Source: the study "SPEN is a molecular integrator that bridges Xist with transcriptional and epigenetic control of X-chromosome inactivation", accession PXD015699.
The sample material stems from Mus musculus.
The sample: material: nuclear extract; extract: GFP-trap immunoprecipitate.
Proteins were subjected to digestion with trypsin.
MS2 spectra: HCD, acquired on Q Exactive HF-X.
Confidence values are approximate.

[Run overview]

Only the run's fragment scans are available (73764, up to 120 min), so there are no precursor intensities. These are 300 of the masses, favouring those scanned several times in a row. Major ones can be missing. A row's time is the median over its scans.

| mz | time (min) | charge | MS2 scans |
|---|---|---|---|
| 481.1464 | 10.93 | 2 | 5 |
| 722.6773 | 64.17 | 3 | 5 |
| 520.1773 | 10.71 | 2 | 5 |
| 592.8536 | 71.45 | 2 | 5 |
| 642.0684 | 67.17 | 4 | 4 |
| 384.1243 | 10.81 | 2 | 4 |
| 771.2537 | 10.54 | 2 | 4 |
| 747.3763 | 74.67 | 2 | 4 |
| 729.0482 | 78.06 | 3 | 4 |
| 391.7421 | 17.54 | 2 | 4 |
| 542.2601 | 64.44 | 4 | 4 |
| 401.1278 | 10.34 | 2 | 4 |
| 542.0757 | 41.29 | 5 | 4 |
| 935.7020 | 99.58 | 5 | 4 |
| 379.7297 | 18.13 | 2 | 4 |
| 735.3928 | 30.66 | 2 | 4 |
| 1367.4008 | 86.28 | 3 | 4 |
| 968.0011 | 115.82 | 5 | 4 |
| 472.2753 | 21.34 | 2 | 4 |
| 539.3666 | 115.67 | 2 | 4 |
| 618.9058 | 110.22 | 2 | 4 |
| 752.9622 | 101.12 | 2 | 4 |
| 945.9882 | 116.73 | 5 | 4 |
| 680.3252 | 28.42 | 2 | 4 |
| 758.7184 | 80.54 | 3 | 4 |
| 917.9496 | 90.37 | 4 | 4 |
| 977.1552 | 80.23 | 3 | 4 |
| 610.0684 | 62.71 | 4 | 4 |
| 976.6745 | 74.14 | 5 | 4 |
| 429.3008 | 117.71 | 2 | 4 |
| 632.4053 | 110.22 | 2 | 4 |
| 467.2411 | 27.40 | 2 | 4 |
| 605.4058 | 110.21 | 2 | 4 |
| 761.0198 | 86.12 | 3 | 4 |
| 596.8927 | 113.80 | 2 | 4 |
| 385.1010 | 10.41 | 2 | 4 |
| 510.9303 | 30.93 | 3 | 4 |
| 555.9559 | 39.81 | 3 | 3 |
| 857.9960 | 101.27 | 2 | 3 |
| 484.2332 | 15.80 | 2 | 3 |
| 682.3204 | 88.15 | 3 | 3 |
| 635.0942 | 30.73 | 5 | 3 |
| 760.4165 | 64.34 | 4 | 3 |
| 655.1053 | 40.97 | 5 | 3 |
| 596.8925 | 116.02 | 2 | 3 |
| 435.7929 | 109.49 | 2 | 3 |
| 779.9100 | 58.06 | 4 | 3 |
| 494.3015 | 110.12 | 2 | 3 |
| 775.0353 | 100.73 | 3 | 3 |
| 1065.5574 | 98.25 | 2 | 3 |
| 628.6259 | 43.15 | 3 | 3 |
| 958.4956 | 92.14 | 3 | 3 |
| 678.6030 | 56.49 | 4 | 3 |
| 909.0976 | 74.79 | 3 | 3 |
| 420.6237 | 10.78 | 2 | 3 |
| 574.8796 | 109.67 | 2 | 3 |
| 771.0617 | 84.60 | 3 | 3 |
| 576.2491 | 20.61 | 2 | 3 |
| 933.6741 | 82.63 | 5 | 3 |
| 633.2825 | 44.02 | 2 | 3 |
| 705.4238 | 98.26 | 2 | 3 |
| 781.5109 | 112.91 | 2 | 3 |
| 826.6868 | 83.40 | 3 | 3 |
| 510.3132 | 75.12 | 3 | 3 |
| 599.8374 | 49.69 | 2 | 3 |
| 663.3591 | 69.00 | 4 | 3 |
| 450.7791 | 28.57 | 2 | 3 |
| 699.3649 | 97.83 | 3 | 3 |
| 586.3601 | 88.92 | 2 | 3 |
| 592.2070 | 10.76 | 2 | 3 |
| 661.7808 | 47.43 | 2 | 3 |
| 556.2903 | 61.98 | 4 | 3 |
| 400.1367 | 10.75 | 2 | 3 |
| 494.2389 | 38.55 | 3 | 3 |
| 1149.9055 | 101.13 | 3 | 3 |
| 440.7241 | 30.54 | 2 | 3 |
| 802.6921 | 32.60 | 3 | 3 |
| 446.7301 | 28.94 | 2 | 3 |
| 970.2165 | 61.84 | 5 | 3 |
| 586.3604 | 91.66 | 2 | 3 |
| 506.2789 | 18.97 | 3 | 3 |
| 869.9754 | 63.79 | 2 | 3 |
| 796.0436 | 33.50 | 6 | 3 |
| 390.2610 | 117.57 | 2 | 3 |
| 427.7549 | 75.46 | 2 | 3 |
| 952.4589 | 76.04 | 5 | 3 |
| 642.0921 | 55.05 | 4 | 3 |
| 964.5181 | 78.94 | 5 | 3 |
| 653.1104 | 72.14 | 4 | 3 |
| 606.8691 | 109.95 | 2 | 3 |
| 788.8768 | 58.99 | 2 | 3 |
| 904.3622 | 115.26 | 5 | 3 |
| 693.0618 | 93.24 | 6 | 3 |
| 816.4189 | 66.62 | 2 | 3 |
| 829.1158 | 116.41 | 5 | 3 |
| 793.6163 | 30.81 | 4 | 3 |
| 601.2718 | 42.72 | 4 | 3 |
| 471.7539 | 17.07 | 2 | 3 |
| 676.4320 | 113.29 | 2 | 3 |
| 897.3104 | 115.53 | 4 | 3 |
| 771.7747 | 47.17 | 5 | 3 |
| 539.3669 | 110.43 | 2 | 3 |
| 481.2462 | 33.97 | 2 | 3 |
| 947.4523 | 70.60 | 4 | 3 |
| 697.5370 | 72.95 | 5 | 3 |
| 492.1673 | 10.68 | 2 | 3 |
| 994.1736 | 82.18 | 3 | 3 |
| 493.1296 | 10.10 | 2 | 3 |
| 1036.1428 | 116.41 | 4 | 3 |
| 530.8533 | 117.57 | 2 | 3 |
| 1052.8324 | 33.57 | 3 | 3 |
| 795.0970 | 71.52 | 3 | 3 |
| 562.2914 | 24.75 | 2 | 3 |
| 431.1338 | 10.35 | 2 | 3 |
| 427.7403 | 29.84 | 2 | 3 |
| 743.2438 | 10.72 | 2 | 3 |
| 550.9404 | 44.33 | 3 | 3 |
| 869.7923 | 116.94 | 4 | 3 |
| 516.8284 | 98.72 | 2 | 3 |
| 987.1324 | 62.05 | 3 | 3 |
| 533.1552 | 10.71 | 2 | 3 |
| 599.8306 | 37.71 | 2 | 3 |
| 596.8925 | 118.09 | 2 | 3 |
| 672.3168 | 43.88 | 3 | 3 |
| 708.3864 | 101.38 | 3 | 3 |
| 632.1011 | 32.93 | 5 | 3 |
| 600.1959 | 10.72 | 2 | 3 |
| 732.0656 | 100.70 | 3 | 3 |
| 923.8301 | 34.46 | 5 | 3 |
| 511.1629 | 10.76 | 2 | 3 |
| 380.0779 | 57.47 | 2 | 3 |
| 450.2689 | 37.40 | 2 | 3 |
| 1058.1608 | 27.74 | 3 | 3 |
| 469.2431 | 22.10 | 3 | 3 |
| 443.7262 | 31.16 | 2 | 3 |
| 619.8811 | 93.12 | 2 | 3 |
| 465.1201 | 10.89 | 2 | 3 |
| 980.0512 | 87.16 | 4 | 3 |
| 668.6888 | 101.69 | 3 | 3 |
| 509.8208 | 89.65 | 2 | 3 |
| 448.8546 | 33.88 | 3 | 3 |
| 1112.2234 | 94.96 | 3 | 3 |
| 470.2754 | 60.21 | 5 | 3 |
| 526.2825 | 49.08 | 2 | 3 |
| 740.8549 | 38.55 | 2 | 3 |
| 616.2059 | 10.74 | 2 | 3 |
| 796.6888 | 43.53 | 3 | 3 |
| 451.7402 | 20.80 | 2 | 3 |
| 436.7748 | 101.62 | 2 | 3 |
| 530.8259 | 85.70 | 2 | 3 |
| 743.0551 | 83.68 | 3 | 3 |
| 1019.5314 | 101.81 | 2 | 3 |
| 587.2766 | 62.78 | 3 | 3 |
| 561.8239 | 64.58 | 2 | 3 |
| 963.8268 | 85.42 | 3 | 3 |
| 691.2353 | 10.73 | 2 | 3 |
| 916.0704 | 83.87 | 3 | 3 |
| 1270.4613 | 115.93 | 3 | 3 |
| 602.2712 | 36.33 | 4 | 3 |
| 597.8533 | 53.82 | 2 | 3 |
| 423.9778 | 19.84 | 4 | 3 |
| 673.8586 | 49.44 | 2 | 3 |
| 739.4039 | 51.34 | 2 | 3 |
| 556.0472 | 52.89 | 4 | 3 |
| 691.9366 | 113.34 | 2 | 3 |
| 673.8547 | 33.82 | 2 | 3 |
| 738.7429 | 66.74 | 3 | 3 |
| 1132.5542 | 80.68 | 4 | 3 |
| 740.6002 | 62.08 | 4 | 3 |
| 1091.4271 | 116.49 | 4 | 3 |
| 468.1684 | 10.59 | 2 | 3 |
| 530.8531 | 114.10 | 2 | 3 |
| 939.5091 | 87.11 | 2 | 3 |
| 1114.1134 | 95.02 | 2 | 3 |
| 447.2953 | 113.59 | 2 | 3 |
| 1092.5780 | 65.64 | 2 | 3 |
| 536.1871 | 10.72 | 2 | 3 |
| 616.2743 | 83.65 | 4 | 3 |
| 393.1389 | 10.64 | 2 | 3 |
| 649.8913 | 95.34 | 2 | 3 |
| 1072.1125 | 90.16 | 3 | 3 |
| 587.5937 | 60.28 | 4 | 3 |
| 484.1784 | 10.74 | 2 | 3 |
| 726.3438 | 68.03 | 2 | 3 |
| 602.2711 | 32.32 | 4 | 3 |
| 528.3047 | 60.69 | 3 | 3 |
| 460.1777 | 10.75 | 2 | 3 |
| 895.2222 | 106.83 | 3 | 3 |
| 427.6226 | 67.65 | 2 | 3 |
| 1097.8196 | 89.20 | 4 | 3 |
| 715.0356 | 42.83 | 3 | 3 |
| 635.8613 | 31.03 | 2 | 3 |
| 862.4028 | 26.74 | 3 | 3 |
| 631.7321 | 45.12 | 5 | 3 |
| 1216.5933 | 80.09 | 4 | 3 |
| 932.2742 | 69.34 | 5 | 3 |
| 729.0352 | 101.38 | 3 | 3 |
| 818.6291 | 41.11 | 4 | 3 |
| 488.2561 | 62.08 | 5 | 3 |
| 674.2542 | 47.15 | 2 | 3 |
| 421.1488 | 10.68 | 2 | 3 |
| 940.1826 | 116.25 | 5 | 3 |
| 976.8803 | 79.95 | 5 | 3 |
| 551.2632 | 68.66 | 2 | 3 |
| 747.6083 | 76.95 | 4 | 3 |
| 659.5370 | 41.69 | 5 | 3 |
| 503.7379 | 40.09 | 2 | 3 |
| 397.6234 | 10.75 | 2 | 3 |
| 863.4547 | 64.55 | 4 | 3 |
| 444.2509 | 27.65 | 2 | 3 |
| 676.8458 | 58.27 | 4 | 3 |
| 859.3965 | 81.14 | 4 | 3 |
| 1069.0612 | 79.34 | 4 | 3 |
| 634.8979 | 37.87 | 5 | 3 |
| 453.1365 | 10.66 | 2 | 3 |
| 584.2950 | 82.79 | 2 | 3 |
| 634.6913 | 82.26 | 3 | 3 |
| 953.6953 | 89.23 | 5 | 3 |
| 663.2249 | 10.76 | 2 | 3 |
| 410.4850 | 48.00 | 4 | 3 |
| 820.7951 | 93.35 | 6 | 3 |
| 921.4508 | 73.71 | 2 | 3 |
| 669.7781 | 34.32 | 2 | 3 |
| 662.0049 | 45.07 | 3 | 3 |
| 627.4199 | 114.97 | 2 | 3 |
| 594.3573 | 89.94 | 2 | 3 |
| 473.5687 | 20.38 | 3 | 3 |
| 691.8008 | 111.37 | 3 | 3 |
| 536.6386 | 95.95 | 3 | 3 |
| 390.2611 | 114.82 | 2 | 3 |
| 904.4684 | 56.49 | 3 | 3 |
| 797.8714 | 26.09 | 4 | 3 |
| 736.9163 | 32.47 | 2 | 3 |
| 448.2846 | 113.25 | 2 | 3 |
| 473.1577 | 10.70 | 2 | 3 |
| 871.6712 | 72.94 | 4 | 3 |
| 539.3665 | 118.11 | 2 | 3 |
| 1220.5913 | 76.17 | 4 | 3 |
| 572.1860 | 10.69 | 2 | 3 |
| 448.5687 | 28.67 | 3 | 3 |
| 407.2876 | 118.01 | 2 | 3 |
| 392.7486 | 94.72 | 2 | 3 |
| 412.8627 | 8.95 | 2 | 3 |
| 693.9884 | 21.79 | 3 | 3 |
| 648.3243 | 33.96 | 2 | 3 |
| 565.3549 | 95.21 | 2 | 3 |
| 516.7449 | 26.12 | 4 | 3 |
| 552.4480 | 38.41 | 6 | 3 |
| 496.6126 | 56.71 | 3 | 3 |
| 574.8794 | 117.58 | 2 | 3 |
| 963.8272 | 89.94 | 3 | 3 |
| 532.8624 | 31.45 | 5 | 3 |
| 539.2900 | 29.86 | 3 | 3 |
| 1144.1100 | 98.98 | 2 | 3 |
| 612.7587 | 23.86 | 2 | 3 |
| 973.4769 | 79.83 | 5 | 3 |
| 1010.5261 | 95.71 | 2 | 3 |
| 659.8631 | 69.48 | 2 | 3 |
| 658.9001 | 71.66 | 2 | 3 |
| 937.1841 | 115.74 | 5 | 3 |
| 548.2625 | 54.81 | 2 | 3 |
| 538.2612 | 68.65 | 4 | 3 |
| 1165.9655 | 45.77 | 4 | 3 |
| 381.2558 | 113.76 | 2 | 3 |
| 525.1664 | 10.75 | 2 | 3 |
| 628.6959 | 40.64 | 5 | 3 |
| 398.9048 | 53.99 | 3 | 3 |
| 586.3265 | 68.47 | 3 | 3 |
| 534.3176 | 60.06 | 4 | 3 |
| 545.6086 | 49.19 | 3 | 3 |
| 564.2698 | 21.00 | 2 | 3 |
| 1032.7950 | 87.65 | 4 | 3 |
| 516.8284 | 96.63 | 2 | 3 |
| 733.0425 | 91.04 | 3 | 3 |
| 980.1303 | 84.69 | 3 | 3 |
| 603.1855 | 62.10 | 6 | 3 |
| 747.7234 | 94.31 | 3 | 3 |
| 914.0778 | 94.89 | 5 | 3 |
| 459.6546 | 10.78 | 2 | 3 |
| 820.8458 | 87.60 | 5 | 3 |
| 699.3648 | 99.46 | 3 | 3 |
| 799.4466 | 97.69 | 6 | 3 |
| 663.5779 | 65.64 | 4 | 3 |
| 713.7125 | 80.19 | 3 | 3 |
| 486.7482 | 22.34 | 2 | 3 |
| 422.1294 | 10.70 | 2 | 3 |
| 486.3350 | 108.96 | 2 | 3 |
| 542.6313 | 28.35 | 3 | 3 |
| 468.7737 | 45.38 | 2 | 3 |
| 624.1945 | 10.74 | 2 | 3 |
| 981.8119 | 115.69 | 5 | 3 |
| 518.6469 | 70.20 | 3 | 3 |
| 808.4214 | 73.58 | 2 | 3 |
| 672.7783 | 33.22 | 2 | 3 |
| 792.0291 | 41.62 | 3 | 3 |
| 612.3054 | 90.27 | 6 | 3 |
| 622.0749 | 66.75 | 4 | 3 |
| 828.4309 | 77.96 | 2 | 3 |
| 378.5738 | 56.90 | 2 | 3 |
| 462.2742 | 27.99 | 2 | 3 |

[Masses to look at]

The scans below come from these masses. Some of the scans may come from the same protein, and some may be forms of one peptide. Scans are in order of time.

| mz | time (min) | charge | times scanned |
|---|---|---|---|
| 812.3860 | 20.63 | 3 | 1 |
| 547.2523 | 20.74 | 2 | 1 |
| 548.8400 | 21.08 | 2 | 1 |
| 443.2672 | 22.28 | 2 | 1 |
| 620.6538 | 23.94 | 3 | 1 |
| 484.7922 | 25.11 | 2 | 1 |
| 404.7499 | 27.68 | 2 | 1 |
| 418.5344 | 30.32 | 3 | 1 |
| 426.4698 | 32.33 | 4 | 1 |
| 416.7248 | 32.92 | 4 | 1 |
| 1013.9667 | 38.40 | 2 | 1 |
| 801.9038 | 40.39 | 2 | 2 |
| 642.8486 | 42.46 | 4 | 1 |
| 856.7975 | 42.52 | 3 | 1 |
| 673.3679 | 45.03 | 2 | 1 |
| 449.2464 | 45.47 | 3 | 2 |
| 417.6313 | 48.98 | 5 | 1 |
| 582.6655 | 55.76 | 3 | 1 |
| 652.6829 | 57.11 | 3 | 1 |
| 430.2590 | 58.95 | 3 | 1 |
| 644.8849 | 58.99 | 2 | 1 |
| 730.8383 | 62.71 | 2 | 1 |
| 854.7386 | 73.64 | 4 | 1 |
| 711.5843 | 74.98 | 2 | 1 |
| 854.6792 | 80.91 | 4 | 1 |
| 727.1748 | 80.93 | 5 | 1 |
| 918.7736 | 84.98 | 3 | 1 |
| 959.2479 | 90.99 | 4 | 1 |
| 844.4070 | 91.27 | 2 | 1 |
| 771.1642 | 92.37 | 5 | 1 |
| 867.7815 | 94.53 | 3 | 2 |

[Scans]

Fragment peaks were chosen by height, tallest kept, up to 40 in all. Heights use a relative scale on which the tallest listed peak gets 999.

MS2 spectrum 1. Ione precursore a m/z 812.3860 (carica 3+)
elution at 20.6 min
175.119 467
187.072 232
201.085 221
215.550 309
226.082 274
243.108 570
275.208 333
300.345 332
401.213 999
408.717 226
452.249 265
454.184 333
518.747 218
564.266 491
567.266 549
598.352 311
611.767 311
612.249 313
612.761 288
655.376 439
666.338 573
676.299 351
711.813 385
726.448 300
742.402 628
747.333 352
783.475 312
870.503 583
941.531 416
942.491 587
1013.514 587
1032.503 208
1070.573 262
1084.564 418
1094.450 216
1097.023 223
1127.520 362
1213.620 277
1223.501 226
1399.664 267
Explained peaks: 275.208 [y2], 726.448 [y6], 783.475 [y7], 870.503 [y8], 941.531 [y9], 1070.573 [y10], 1032.503 [y21++], 1097.023 [y22++], 243.108 [b2], 1094.450 [b11], 1223.501 [b12], 612.249 [b12++], 226.082 [b2-NH3], 452.249 [internal-PPEK]
Proposed peptides:
- NQEAGHEAAGEEAAEASGPPEKKK (confidence 0.55)
- KNQEAGHEAAGEEAAEASGPPEKK (confidence 0.35)

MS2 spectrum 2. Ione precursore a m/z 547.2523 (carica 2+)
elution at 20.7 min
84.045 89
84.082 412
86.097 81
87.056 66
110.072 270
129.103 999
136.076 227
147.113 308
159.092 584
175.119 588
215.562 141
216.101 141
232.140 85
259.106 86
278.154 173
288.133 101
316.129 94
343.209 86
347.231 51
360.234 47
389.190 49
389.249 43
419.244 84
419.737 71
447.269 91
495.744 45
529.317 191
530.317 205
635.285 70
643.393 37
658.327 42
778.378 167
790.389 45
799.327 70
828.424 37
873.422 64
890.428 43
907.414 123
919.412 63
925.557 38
Explained peaks: 147.113 [y1], 278.154 [y2], 778.378 [y6], 907.414 [y7], 316.129 [b2], 129.103 [y1-H2O], 389.190 [y3-H2O], 799.327 [b6-NH3], 288.133 [a2], 84.045 [immonium E-H2O], 84.082 [immonium K-NH3], 87.056 [immonium N], 159.092 [immonium W]
Proposed peptides:
- WENEKEMK (confidence 0.98)
Protein: Lysine-specific demethylase 5B (Kdm5b, Q80Y84)

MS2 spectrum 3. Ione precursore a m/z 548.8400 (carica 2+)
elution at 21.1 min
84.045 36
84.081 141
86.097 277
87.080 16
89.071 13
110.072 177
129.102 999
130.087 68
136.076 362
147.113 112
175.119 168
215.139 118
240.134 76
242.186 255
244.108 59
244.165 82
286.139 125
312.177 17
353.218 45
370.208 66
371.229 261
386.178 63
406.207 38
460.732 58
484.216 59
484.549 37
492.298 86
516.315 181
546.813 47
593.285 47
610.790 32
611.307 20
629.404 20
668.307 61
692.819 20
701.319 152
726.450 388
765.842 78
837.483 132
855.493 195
Explained peaks: 147.113 [y1], 516.315 [y5], 629.404 [y6], 726.450 [y7], 855.493 [y8], 492.298 [y9++], 242.186 [b2], 371.229 [b3], 129.102 [y1-H2O], 130.087 [y1-NH3], 837.483 [y8-H2O], 353.218 [b3-H2O], 370.208 [internal-PSGK], 84.045 [immonium E-H2O], 84.081 [immonium K-NH3], 86.097 [immonium L/I]
Proposed peptides:
- LKEPLPSGKK (confidence 0.99)
Protein: Lysine-specific demethylase 5B (Kdm5b, Q80Y84)

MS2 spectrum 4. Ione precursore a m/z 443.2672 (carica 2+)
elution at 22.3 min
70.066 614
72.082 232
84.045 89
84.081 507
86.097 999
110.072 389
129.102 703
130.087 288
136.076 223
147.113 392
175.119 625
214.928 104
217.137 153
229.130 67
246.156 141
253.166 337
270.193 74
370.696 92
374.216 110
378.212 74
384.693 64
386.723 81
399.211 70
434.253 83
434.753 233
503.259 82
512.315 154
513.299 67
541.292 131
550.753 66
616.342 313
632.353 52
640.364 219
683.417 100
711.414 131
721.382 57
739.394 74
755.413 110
Explained peaks: 175.119 [y1], 246.156 [y2], 374.216 [y3], 503.259 [y4], 616.342 [y5], 386.723 [y6++], 270.193 [b2], 512.315 [b4], 711.414 [b6], 229.130 [y2-NH3], 755.413 [y6-NH3], 378.212 [y6-NH3++], 253.166 [b2-NH3], 683.417 [a6], 434.753 [p-NH3++], 84.045 [immonium E-H2O], 86.097 [immonium L/I]
Proposed peptides:
- IRLEQAR (confidence 0.99)
Protein: Lysine-specific demethylase 5B (Kdm5b, Q80Y84)

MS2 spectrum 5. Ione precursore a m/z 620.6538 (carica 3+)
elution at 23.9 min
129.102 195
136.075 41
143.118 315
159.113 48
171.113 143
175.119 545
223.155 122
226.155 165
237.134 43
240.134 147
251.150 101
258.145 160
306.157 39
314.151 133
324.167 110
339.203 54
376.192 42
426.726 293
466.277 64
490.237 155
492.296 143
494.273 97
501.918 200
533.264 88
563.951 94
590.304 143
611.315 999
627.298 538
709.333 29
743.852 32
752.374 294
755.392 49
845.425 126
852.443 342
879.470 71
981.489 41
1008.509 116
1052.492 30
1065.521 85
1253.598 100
Explained peaks: 175.119 [y1], 376.192 [y3], 490.237 [y4], 627.298 [y5], 314.151 [y5++], 755.392 [y6], 852.443 [y7], 426.726 [y7++], 981.489 [y8], 1253.598 [y11], 752.374 [y13++], 845.425 [y15++], 563.951 [y15+++], 171.113 [b2], 258.145 [b3], 494.273 [b5], 879.470 [b9], 1008.509 [b10], 240.134 [b3-H2O], 339.203 [b4-H2O], 143.118 [a2], 466.277 [a5], 223.155 [internal-HI-CO], 226.155 [internal-PK], 237.134 [internal-VH], 251.150 [internal-HI], 306.157 [internal-SVH-H2O], 324.167 [internal-SVH]
Proposed peptides:
- GISVHISNAEPKHNSNR (confidence 0.99)
Protein: TAR DNA-binding protein 43 (Tardbp, Q921F2)

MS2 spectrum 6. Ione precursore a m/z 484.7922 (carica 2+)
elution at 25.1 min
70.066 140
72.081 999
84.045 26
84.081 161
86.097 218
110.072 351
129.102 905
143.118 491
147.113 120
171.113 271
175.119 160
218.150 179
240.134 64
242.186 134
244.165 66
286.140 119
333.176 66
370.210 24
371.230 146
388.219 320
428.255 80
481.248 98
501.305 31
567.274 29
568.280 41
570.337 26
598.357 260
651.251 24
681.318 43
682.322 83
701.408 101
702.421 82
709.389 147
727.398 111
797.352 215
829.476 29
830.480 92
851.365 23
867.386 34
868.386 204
Compared with scan 3, the neutral mass is about 128.10 Da lighter. Shared peaks include scan 3's b2, b3 and y1. Moved by the same mass, divided by the ion's charge: that scan's y5 to 388.219 (y4 here), y6 to 501.305 (y5 here), y7 to 598.357 (y6 here), y8 to 727.398 (y7 here), y9++ to 428.255 (y8++ here).
Explained peaks: 147.113 [y1], 388.219 [y4], 501.305 [y5], 598.357 [y6], 727.398 [y7], 428.255 [y8++], 242.186 [b2], 371.230 [b3], 129.102 [y1-H2O], 370.210 [y4-H2O], 709.389 [y7-H2O], 70.066 [immonium P], 84.045 [immonium E-H2O], 84.081 [immonium K-NH3], 86.097 [immonium L/I]
Proposed peptides:
- LKEPLPSGK (confidence 0.99)
Protein: Lysine-specific demethylase 5B (Kdm5b, Q80Y84)

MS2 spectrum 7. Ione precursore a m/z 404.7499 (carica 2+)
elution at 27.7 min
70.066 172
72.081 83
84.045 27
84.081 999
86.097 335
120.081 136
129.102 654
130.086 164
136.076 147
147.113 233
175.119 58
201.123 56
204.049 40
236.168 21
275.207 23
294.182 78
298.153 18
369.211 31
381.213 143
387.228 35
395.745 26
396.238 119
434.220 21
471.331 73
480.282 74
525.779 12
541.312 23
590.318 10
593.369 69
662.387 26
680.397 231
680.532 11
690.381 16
Explained peaks: 147.113 [y1], 294.182 [y2], 381.213 [y3], 480.282 [y4], 593.369 [y5], 680.397 [y6], 662.387 [b6], 129.102 [y1-H2O], 130.086 [y1-NH3], 395.745 [p-H2O++], 396.238 [p-NH3++], 201.123 [internal-SL], 72.081 [immonium V], 84.081 [immonium K-NH3], 86.097 [immonium L/I], 120.081 [immonium F]
Proposed peptides:
- KSLVSFK (confidence 0.99)
Protein: Lysine-specific demethylase 5B (Kdm5b, Q80Y84)

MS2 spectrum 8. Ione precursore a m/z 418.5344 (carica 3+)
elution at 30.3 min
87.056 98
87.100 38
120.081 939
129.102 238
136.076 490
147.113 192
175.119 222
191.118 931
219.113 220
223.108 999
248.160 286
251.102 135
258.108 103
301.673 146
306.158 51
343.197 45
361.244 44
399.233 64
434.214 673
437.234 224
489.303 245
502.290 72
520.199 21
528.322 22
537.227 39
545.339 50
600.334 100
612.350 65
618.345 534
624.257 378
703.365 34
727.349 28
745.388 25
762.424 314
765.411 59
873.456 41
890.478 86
Explained peaks: 175.119 [y1], 306.158 [y2], 537.227 [y4], 624.257 [y5], 434.214 [b3], 520.199 [y4-NH3], 87.056 [immonium N], 136.076 [immonium Y]
Proposed peptides:
- YRNPVSQCMR (confidence 0.99)
Protein: TAR DNA-binding protein 43 (Tardbp, Q921F2)

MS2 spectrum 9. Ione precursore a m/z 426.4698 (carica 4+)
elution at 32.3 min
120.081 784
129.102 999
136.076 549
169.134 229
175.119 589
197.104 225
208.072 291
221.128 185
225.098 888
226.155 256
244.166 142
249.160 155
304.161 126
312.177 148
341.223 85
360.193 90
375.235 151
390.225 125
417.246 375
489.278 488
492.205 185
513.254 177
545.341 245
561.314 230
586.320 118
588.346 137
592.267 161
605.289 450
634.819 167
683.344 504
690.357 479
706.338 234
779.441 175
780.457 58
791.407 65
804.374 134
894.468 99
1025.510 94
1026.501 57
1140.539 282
Explained peaks: 175.119 [y1], 304.161 [y2], 417.246 [y3], 545.341 [y4], 779.441 [y6], 390.225 [y6++], 894.468 [y7], 1025.510 [y8], 513.254 [y8++], 1140.539 [y9], 634.819 [y10++], 683.344 [y11++], 120.081 [immonium F]
Proposed peptides:
- LSHPKDMDSFKLER (confidence 0.99)
Protein: Lysine-specific demethylase 5B (Kdm5b, Q80Y84)

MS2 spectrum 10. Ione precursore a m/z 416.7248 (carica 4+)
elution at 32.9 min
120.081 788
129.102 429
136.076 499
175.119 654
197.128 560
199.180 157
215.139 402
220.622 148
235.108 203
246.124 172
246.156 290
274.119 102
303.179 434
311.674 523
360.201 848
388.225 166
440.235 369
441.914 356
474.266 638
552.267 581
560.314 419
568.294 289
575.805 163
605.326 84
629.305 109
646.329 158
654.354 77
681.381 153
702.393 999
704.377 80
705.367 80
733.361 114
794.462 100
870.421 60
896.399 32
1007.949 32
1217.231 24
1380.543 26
Explained peaks: 175.119 [y1], 303.179 [y2], 440.235 [y3], 220.622 [y3++], 568.294 [y4], 681.381 [y5], 794.462 [y6], 646.329 [b5], 733.361 [b6], 870.421 [b7], 629.305 [b5-NH3], 235.108 [a2], 705.367 [a6], 120.081 [immonium F]
Proposed peptides:
- DFRLNSHLIQHQR (confidence 0.99)
Protein: Zinc finger protein 655 (Znf655, Q9CZP3)

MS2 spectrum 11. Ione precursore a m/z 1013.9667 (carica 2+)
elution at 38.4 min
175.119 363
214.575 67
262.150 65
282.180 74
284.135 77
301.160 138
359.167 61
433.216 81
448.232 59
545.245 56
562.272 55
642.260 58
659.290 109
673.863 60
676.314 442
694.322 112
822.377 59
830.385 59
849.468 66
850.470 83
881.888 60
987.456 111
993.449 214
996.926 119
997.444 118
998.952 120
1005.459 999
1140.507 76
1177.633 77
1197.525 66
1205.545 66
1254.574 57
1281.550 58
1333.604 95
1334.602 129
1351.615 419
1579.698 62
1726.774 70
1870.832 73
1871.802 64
Explained peaks: 175.119 [y1], 262.150 [y2], 433.216 [y4], 694.322 [y7], 822.377 [y8], 993.449 [y10], 1140.507 [y11], 1197.525 [y12], 1254.574 [y13], 1351.615 [y14], 1579.698 [y17], 1726.774 [y18], 301.160 [b3], 448.232 [b4], 562.272 [b6], 676.314 [b7], 830.385 [b9], 1205.545 [b13], 1333.604 [b14], 359.167 [y3-NH3], 1334.602 [y14-NH3], 284.135 [b3-NH3], 545.245 [b6-NH3], 659.290 [b7-NH3], 1005.459 [p-NH3++]
Proposed peptides:
- SGRFGGNPGGFGNQGGFGNSR (confidence 0.99)
Protein: TAR DNA-binding protein 43 (Tardbp, Q921F2)

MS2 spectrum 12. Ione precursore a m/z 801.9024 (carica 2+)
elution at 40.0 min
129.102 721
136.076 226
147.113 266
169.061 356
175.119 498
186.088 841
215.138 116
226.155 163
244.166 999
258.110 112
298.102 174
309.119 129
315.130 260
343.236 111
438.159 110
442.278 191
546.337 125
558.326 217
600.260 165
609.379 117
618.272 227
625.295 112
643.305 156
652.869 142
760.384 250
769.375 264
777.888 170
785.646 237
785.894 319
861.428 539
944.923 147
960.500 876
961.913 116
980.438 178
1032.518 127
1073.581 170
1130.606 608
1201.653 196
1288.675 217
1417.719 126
Explained peaks: 147.113 [y1], 244.166 [y2], 343.236 [y3], 558.326 [y6], 760.384 [y8], 861.428 [y9], 960.500 [y10], 1073.581 [y11], 1130.606 [y12], 1201.653 [y13], 1288.675 [y14], 1417.719 [y15], 186.088 [b2], 315.130 [b3], 643.305 [b7], 129.102 [y1-H2O], 226.155 [y2-H2O], 169.061 [b2-NH3], 298.102 [b3-NH3], 625.295 [b7-H2O], 258.110 [internal-QE]
Proposed peptides:
- GQESAGIVTSDGSAVPK (confidence 0.99)
Protein: Amidophosphoribosyltransferase (Ppat, Q8CIH9)

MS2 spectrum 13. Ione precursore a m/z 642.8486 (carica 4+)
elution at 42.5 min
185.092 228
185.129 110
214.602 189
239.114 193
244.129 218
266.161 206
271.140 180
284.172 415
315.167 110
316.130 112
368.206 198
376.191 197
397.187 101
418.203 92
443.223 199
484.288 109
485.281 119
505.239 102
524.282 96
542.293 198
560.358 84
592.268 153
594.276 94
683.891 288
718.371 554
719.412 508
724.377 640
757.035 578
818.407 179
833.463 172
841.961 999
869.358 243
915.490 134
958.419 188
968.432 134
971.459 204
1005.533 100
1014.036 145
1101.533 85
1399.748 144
Explained peaks: 284.172 [y2], 484.288 [y4], 683.891 [y12++], 719.412 [y13++], 841.961 [y16++], 244.129 [b3], 315.167 [b4], 443.223 [b5], 542.293 [b6], 266.161 [y2-H2O], 1005.533 [y20-NH3++], 524.282 [b6-H2O], 271.140 [internal-AAQ]
Proposed peptides:
- TAAAQVGTSVSSAANTSTRPIITVHK (confidence 0.90)
Protein: Host cell factor 1 (Hcfc1, Q61191)

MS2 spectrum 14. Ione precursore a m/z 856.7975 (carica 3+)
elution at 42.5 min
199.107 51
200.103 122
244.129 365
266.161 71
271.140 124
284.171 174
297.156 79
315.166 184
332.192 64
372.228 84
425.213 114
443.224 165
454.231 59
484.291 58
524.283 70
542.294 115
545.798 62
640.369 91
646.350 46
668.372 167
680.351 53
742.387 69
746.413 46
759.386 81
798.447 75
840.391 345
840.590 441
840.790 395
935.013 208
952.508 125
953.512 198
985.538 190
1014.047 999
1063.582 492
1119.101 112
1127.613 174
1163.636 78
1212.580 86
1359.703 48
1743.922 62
Same neutral mass as scan 13, in a different charge state and at about the same time. Recurring here: that scan's b3, b4, b5, b6, y2 and y4.
Explained peaks: 284.171 [y2], 484.291 [y4], 798.447 [y15++], 935.013 [y18++], 985.538 [y19++], 1014.047 [y20++], 1063.582 [y21++], 1127.613 [y22++], 244.129 [b3], 315.166 [b4], 443.224 [b5], 542.294 [b6], 266.161 [y2-H2O], 746.413 [y14-NH3++], 1119.101 [y22-NH3++], 297.156 [b4-H2O], 425.213 [b5-H2O], 524.283 [b6-H2O], 200.103 [internal-AQ], 271.140 [internal-AAQ]
Proposed peptides:
- TAAAQVGTSVSSAANTSTRPIITVHK (confidence 0.90)
Protein: Host cell factor 1 (Hcfc1, Q61191)

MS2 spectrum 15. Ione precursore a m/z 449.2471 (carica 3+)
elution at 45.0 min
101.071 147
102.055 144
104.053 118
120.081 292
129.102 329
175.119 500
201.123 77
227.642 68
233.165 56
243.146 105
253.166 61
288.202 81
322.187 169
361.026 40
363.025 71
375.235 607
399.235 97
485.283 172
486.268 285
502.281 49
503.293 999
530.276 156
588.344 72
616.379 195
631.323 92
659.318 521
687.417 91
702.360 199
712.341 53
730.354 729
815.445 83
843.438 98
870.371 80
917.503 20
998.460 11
Explained peaks: 175.119 [y1], 288.202 [y2], 375.235 [y3], 503.293 [y4], 616.379 [y5], 687.417 [y6], 399.235 [b3], 530.276 [b4], 659.318 [b5], 730.354 [b6], 843.438 [b7], 485.283 [y4-H2O], 486.268 [y4-NH3], 243.146 [y4-H2O++], 253.166 [b2-NH3], 712.341 [b6-H2O], 502.281 [a4], 631.323 [a5], 702.360 [a6], 815.445 [a7], 201.123 [internal-SL], 101.071 [immonium Q], 102.055 [immonium E], 104.053 [immonium M]
Proposed peptides:
- LREMEALQSLR (confidence 0.99)
Protein: Lysine-specific demethylase 5B (Kdm5b, Q80Y84)

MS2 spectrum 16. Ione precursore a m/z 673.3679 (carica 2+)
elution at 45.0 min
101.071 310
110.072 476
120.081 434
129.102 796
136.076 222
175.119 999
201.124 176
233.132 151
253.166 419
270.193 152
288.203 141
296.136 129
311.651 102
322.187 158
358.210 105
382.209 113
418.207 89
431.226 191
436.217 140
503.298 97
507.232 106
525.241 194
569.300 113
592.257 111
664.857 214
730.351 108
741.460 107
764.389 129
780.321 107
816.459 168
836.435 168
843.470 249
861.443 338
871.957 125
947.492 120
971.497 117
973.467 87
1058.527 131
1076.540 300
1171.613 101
Same neutral mass as scan 15, at another charge and at about the same time. Recurring here: scan 15's b6, y1, y2 and y4.
Explained peaks: 175.119 [y1], 288.203 [y2], 503.298 [y4], 816.459 [y7], 947.492 [y8], 1076.540 [y9], 270.193 [b2], 730.351 [b6], 971.497 [b8], 1058.527 [b9], 1171.613 [b10], 358.210 [y3-NH3], 253.166 [b2-NH3], 382.209 [b3-NH3], 664.857 [p-NH3++], 101.071 [immonium Q]
Proposed peptides:
- LREMEALQSLR (confidence 0.99)
Protein: Lysine-specific demethylase 5B (Kdm5b, Q80Y84)
Probably mixed in: SAHGTAPVNIAGSRTPAGLAPTNLSSSR (4+, m/z 673.35): 296.136 [b3], 436.217 [y4], 525.241 [b6], 764.389 [y7], 861.443 [y8]

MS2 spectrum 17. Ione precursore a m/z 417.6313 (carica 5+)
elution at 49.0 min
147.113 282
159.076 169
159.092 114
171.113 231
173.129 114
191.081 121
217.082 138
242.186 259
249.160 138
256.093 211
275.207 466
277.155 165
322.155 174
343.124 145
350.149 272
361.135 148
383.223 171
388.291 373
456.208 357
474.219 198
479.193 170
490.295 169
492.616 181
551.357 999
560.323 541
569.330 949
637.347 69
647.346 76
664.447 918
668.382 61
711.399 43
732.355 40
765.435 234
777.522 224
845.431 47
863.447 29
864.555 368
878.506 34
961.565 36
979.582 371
Explained peaks: 147.113 [y1], 668.382 [y5], 765.435 [y6], 383.223 [y6++], 350.149 [b2], 479.193 [b3], 322.155 [a2], 159.092 [immonium W]
Proposed peptides:
- YWELQGSTLKIPHVERK (confidence 0.90)
Protein: Lysine-specific demethylase 5B (Kdm5b, Q80Y84)

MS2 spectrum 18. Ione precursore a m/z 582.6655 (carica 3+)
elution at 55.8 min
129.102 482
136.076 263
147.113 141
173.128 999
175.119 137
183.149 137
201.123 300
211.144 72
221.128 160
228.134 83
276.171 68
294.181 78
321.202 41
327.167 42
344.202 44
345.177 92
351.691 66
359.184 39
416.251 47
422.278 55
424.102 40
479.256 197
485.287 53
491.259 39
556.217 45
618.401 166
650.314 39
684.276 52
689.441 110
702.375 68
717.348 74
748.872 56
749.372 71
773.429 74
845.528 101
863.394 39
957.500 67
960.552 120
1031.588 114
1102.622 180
Explained peaks: 147.113 [y1], 422.278 [y3], 618.401 [y5], 689.441 [y6], 845.528 [y8], 960.552 [y9], 1031.588 [y10], 1102.622 [y11], 773.429 [y16++], 201.123 [b2], 129.102 [y1-H2O], 173.128 [a2], 228.134 [internal-GVA], 276.171 [internal-FK], 345.177 [internal-SSLG]
Proposed peptides:
- TVSSLGVAADGVAPVFKK (confidence 0.98)
Protein: WW domain-binding protein 4 (Wbp4, Q61048)

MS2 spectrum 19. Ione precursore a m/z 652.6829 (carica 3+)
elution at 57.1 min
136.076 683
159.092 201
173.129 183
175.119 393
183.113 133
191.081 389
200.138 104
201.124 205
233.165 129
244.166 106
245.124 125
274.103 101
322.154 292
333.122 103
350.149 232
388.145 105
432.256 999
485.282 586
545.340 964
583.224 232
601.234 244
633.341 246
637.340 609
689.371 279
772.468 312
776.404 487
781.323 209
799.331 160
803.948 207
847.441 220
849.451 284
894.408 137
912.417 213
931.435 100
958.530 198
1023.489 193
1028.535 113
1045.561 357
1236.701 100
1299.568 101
Explained peaks: 175.119 [y1], 637.340 [y5], 1236.701 [y11], 803.948 [y14++], 350.149 [b2], 322.154 [a2], 136.076 [immonium Y], 159.092 [immonium W]
Proposed peptides:
- YWELQGSTLKIPHVER (confidence 0.90)
Protein: Lysine-specific demethylase 5B (Kdm5b, Q80Y84)
Probably mixed in: EGYHNPTISGENLIGLSR (3+, m/z 653.00): 432.256 [y4], 545.340 [y5], 601.234 [b5], 772.468 [y7], 799.331 [b7], 912.417 [b8], 958.530 [y9], 1045.561 [y10]

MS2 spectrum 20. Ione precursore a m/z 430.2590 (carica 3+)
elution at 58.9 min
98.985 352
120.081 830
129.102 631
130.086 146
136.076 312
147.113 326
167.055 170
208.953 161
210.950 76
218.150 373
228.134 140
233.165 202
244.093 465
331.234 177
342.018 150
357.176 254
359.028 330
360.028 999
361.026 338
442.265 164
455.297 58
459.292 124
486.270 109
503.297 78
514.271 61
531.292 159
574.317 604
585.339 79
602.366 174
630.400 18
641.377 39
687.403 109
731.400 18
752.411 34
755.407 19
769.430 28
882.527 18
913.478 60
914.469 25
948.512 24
Explained peaks: 147.113 [y1], 218.150 [y2], 331.234 [y3], 459.292 [y4], 574.317 [y5], 687.403 [y6], 948.512 [y8], 455.297 [b4], 602.366 [b5], 129.102 [y1-H2O], 130.086 [y1-NH3], 442.265 [y4-NH3], 585.339 [b5-NH3], 357.176 [internal-LDQ], 503.297 [internal-KLNF], 120.081 [immonium F]
Proposed peptides:
- VKLNFLDQIAK (confidence 0.99)
Protein: Lysine-specific demethylase 5B (Kdm5b, Q80Y84)

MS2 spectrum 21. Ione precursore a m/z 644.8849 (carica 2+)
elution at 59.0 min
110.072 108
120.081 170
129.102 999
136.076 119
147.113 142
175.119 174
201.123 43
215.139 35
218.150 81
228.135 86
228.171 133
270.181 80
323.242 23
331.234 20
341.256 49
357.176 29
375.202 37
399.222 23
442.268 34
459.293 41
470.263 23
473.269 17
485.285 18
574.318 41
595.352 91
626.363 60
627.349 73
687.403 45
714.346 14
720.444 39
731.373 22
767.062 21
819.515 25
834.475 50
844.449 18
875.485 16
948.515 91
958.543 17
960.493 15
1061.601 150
Same neutral mass as scan 20, in a different charge state and at about the same time. Shared peaks include that scan's y1, y2, y3, y4, y5, y6 and y8.
Explained peaks: 147.113 [y1], 218.150 [y2], 331.234 [y3], 459.293 [y4], 574.318 [y5], 687.403 [y6], 834.475 [y7], 948.515 [y8], 1061.601 [y9], 595.352 [y10++], 228.171 [b2], 341.256 [b3], 958.543 [b8], 129.102 [y1-H2O], 201.123 [y2-NH3], 442.268 [y4-NH3], 323.242 [b3-H2O], 357.176 [internal-LDQ], 375.202 [internal-LNF], 470.263 [internal-LDQI], 120.081 [immonium F]
Proposed peptides:
- VKLNFLDQIAK (confidence 0.99)
Protein: Lysine-specific demethylase 5B (Kdm5b, Q80Y84)

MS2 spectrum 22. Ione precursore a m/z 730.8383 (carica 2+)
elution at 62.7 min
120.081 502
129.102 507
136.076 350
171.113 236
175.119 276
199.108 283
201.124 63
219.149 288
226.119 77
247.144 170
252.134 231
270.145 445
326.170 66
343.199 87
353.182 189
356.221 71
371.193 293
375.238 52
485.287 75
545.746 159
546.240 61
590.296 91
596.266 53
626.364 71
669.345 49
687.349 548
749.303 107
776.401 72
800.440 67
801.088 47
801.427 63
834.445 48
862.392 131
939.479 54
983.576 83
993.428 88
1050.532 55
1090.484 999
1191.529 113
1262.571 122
Explained peaks: 175.119 [y1], 993.428 [y8], 1090.484 [y9], 545.746 [y9++], 1191.529 [y10], 596.266 [y10++], 1262.571 [y11], 199.108 [b2], 270.145 [b3], 371.193 [b4], 252.134 [b3-H2O], 353.182 [b4-H2O], 171.113 [a2], 343.199 [a4]
Proposed peptides:
- TPATPM(ox)IQCE(-h2o)LCR (confidence 0.35)
Protein: Lysine-specific demethylase 5B (Kdm5b, Q80Y84), if the peptide is right

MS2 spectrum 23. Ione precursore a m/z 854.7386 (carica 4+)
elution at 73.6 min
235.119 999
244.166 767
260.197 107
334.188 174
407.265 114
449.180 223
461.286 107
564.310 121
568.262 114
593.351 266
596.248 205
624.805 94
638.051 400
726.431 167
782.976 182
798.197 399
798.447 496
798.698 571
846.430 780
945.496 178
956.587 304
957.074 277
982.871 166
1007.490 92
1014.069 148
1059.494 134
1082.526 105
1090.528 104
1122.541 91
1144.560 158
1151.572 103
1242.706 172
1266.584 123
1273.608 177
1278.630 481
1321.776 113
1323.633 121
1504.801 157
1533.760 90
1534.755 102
Explained peaks: 244.166 [y2], 726.431 [y14++], 782.976 [y15++], 638.051 [y18+++], 1242.706 [y23++], 798.197 [y30++++], 461.286 [b4], 1504.801 [b14], 982.871 [b28+++], 334.188 [internal-PHV], 798.447 [y30++++ iso1], 798.698 [y30++++ iso2]
Proposed peptides:
- LIPHVTSAINTELDPHILSASPSVISRPIIPK (confidence 0.90)
Protein: Isoform 2 of Uncharacterized protein KIAA1958 homolog (Q8C4P0-2) (or a close relative)

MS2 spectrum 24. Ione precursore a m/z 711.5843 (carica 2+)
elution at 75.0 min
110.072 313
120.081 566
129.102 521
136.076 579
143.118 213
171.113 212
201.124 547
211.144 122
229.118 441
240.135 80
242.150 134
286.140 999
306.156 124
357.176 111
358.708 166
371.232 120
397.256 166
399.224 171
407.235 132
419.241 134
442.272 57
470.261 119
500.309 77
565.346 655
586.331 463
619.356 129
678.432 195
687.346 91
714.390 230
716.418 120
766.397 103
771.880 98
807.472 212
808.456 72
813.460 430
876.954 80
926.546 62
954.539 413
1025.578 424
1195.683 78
Explained peaks: no ion series assigned
Proposed peptides: unassigned
A peptide near this m/z would explain some peaks: DLGLAFEIPAHIK (2+, m/z 712.40): 229.118 [b2], 286.140 [b3], 397.256 [y3], 399.224 [b4], 470.261 [b5], 565.346 [y5], 678.432 [y6], 807.472 [y7], 954.539 [y8], 1025.578 [y9], 1195.683 [y11]

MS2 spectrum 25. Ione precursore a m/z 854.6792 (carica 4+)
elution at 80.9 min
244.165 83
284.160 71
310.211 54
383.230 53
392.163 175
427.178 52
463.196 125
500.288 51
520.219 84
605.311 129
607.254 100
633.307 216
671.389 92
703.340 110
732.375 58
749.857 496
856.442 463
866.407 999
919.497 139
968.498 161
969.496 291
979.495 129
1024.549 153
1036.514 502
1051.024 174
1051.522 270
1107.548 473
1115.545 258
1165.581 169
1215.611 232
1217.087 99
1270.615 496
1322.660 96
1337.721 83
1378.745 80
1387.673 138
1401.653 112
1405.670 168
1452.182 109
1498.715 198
Explained peaks: 671.389 [y6], 969.496 [y19++], 1051.024 [y20++], 1115.545 [y21++], 1215.611 [y23++], 1322.660 [y25++], 383.230 [b4-H2O], 968.498 [b9-H2O], 1051.522 [y20++ iso1]
Proposed peptides:
- LVSTIEEDVTVEYGADIASKEFGSGFPVRDGK (confidence 0.60)
Protein: Lysine-specific demethylase 5B (Kdm5b, Q80Y84), if the peptide is right

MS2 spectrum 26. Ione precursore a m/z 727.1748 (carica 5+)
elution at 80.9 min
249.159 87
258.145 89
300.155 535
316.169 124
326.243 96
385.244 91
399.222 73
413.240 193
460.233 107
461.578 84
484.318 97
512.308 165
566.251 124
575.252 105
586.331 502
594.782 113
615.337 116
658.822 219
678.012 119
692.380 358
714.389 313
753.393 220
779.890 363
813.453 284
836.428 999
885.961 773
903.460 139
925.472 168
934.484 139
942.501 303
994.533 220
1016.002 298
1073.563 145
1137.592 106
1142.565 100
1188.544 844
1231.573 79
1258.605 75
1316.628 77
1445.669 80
Explained peaks: no ion series assigned
Proposed peptides: no peptide assigned

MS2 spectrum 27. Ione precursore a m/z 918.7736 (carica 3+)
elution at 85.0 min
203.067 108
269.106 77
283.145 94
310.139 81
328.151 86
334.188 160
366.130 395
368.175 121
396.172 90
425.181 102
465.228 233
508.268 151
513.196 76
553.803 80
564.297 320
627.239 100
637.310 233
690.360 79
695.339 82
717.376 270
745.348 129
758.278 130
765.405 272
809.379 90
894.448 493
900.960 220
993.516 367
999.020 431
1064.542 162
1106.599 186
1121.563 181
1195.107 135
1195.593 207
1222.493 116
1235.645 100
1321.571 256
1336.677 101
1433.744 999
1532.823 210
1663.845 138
Explained peaks: 508.268 [y3], 637.310 [y4], 765.405 [y5], 894.448 [y6], 993.516 [y7], 1106.599 [y8], 553.803 [y8++], 1235.645 [y9], 1433.744 [y11], 717.376 [y11++], 1532.823 [y12], 1663.845 [y13], 900.960 [y14++], 999.020 [y16++], 1064.542 [y17++], 1121.563 [y18++], 1195.107 [y19++], 203.067 [b2], 366.130 [b3], 513.196 [b4], 627.239 [b5], 758.278 [b6], 1222.493 [b10], 1321.571 [b11], 269.106 [internal-HM], 310.139 [internal-PTE-H2O], 328.151 [internal-PTE], 334.188 [internal-PVH], 368.175 [internal-VHM], 425.181 [internal-YFN], 465.228 [internal-MPVH], 564.297 [internal-PVHMV]
Proposed peptides:
- SDYFNMPVHMVPTELVEKEFWR (confidence 0.99)
Protein: Lysine-specific demethylase 5B (Kdm5b, Q80Y84) (or a close relative)

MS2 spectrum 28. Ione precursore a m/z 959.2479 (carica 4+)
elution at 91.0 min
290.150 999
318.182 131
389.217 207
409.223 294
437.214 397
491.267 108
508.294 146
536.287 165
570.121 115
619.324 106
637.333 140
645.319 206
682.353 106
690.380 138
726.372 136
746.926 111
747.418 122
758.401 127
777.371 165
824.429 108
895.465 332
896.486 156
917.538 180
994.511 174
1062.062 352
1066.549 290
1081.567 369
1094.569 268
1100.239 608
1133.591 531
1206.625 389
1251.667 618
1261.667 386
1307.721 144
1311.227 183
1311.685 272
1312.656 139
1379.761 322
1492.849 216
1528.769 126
Explained peaks: 645.319 [y6], 758.401 [y7], 895.465 [y8], 1081.567 [y10], 1251.667 [y12], 1379.761 [y13], 690.380 [y13++], 1492.849 [y14], 746.926 [y14++], 1062.062 [y20++], 1261.667 [y24++], 1066.549 [y30+++], 1100.239 [y31+++], 290.150 [b3], 437.214 [b4], 536.287 [b5], 637.333 [b6], 1312.656 [b12], 619.324 [b6-H2O], 409.223 [a4], 508.294 [a5], 318.182 [internal-AFV]
Proposed peptides:
- AFAFVTFADDKVAQSLCGEDLIIKGISVHISNAEPK (confidence 0.90)
Protein: TAR DNA-binding protein 43 (Tardbp, Q921F2)

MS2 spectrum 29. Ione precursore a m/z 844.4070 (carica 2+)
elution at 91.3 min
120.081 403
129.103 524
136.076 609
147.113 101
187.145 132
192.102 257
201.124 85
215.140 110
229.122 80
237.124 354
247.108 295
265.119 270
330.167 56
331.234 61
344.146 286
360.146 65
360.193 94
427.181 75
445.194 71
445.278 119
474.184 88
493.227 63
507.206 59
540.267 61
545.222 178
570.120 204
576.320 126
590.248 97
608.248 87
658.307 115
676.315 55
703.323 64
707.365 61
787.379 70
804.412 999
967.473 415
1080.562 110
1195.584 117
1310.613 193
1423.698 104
Explained peaks: 147.113 [y1], 331.234 [y3], 445.278 [y4], 576.320 [y5], 707.365 [y6], 804.412 [y7], 967.473 [y8], 1080.562 [y9], 1195.584 [y10], 1310.613 [y11], 1423.698 [y12], 265.119 [b2], 493.227 [b4], 129.103 [y1-H2O], 787.379 [y7-NH3], 247.108 [b2-H2O], 360.193 [b3-H2O], 590.248 [b5-H2O], 703.323 [b6-H2O], 237.124 [a2], 187.145 [internal-TL-CO], 215.140 [internal-TL], 330.167 [internal-TLD], 344.146 [internal-LDD], 445.194 [internal-TLDD], 474.184 [internal-PMMN], 507.206 [internal-DDLY], 545.222 [internal-PMMNA], 658.307 [internal-PMMNAL], 136.076 [immonium Y]
Proposed peptides:
- YTLDDLYPMMNALK (confidence 0.99)
Protein: Lysine-specific demethylase 5B (Kdm5b, Q80Y84)

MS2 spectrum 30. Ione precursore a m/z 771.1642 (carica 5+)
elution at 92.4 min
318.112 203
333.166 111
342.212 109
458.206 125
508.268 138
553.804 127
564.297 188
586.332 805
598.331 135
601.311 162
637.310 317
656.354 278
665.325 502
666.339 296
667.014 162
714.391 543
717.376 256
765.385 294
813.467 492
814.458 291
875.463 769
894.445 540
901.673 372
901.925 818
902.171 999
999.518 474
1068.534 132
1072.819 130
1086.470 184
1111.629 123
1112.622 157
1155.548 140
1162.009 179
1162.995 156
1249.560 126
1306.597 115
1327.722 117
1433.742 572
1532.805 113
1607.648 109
Relative to scan 27, this peptide measures about 1097.49 Da heavier. Recurring here: that scan's y3, y4, y6, y8++, y11, y11++ and y12.
Explained peaks: 508.268 [y3], 637.310 [y4], 894.445 [y6], 553.804 [y8++], 1433.742 [y11], 717.376 [y11++], 1532.805 [y12], 1086.470 [b19-NH3++], 1249.560 [b22-H2O++], 318.112 [internal-GEM], 564.297 [internal-PVHMV]
Proposed peptides:
- TFGEMADAFKSDYFNMPVHMVPTELVEKEFWR (confidence 0.60)
Protein: Lysine-specific demethylase 5B (Kdm5b, Q80Y84), if the peptide is right

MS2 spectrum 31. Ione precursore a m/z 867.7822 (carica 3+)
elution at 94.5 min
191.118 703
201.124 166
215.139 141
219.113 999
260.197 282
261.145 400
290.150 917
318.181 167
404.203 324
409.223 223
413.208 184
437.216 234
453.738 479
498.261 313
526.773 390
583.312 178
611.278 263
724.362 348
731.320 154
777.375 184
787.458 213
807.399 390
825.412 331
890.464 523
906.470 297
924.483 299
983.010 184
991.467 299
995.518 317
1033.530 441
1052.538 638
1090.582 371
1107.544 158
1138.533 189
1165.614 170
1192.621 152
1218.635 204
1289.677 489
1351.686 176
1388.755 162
Explained peaks: 260.197 [y2], 787.458 [y7], 890.464 [y8], 1090.582 [y10], 1218.635 [y11], 1289.677 [y12], 1388.755 [y13], 983.010 [y18++], 1033.530 [y19++], 219.113 [b2], 290.150 [b3], 437.216 [b4], 191.118 [a2], 409.223 [a4], 201.124 [internal-VT], 318.181 [internal-AFV]
Proposed peptides:
- AFAFVTFADDKVAQSLCGEDLIIK (confidence 0.99)
Protein: TAR DNA-binding protein 43 (Tardbp, Q921F2)
Probably mixed in: HSEASVLTVAGLADLFTKENEELE (3+, m/z 868.10): 261.145 [y2], 611.278 [b6], 724.362 [b7], 825.412 [b8], 924.483 [b9], 995.518 [b10], 1052.538 [b11], 1138.533 [y9], 1351.686 [b14]

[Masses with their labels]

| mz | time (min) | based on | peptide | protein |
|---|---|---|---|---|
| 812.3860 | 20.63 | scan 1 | NQEAGHEAAGEEAAEASGPPEKKK (uncertain) | - |
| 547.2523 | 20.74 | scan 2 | WENEKEMK | Kdm5b |
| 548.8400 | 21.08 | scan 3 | LKEPLPSGKK | Kdm5b |
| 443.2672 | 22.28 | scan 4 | IRLEQAR | Kdm5b |
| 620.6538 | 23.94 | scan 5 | GISVHISNAEPKHNSNR | Tardbp |
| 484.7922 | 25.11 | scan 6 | LKEPLPSGK | Kdm5b |
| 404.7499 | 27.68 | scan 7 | KSLVSFK | Kdm5b |
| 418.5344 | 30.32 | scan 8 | YRNPVSQCMR | Tardbp |
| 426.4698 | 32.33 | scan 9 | LSHPKDMDSFKLER | Kdm5b |
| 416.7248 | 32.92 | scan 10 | DFRLNSHLIQHQR | Znf655 |
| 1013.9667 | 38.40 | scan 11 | SGRFGGNPGGFGNQGGFGNSR | Tardbp |
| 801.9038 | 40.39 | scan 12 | GQESAGIVTSDGSAVPK | Ppat |
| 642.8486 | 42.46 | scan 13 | TAAAQVGTSVSSAANTSTRPIITVHK | Hcfc1 |
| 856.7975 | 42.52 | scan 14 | TAAAQVGTSVSSAANTSTRPIITVHK | Hcfc1 |
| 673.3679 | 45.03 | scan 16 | LREMEALQSLR | Kdm5b |
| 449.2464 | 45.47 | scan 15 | LREMEALQSLR | Kdm5b |
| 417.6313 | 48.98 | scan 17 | YWELQGSTLKIPHVERK | Kdm5b |
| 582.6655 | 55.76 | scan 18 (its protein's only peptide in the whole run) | TVSSLGVAADGVAPVFKK | Wbp4 (rests on one peptide) |
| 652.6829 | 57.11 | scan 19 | YWELQGSTLKIPHVER | Kdm5b |
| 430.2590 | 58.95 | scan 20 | VKLNFLDQIAK | Kdm5b |
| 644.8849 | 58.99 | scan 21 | VKLNFLDQIAK | Kdm5b |
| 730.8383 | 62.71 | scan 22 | TPATPM(ox)IQCE(-h2o)LCR (only a guess) | Kdm5b, if the peptide is right |
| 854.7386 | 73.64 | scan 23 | LIPHVTSAINTELDPHILSASPSVISRPIIPK | Isoform 2 of Uncharacterized protein KIAA1958 homolog (Q8C4P0-2) (or a close relative) |
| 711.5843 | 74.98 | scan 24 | no label | - |
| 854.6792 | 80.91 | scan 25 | LVSTIEEDVTVEYGADIASKEFGSGFPVRDGK (uncertain) | Kdm5b, if the peptide is right |
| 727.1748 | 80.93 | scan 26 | no label | - |
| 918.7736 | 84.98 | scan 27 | SDYFNMPVHMVPTELVEKEFWR | Kdm5b (or a close relative) |
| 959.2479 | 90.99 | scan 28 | AFAFVTFADDKVAQSLCGEDLIIKGISVHISNAEPK | Tardbp |
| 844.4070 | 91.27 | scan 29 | YTLDDLYPMMNALK | Kdm5b |
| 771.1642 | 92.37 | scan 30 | TFGEMADAFKSDYFNMPVHMVPTELVEKEFWR (uncertain) | Kdm5b, if the peptide is right |
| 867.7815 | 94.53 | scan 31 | AFAFVTFADDKVAQSLCGEDLIIK | Tardbp |

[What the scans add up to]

- Scans 2, 3, 4, 6, 7, 9, 15, 16, 17, 19, 20, 21, 27 and 29: 12 peptides of Lysine-specific demethylase 5B (Kdm5b, Q80Y84). These scans cover residues 99-126, 267-274, 391-412, 736-749, 774-780, 912-918, 1108-1117, 1150-1160 and 1440-1453 of its 1544 residues. 1 of the peptides could also come from a close relative. Scans 22, 25 and 30 may belong here too.
- Scans 5, 8, 11, 28 and 31: 5 peptides of TAR DNA-binding protein 43 (Tardbp, Q921F2). These scans cover residues 43-52, 228-268 and 273-293 of its 414 residues.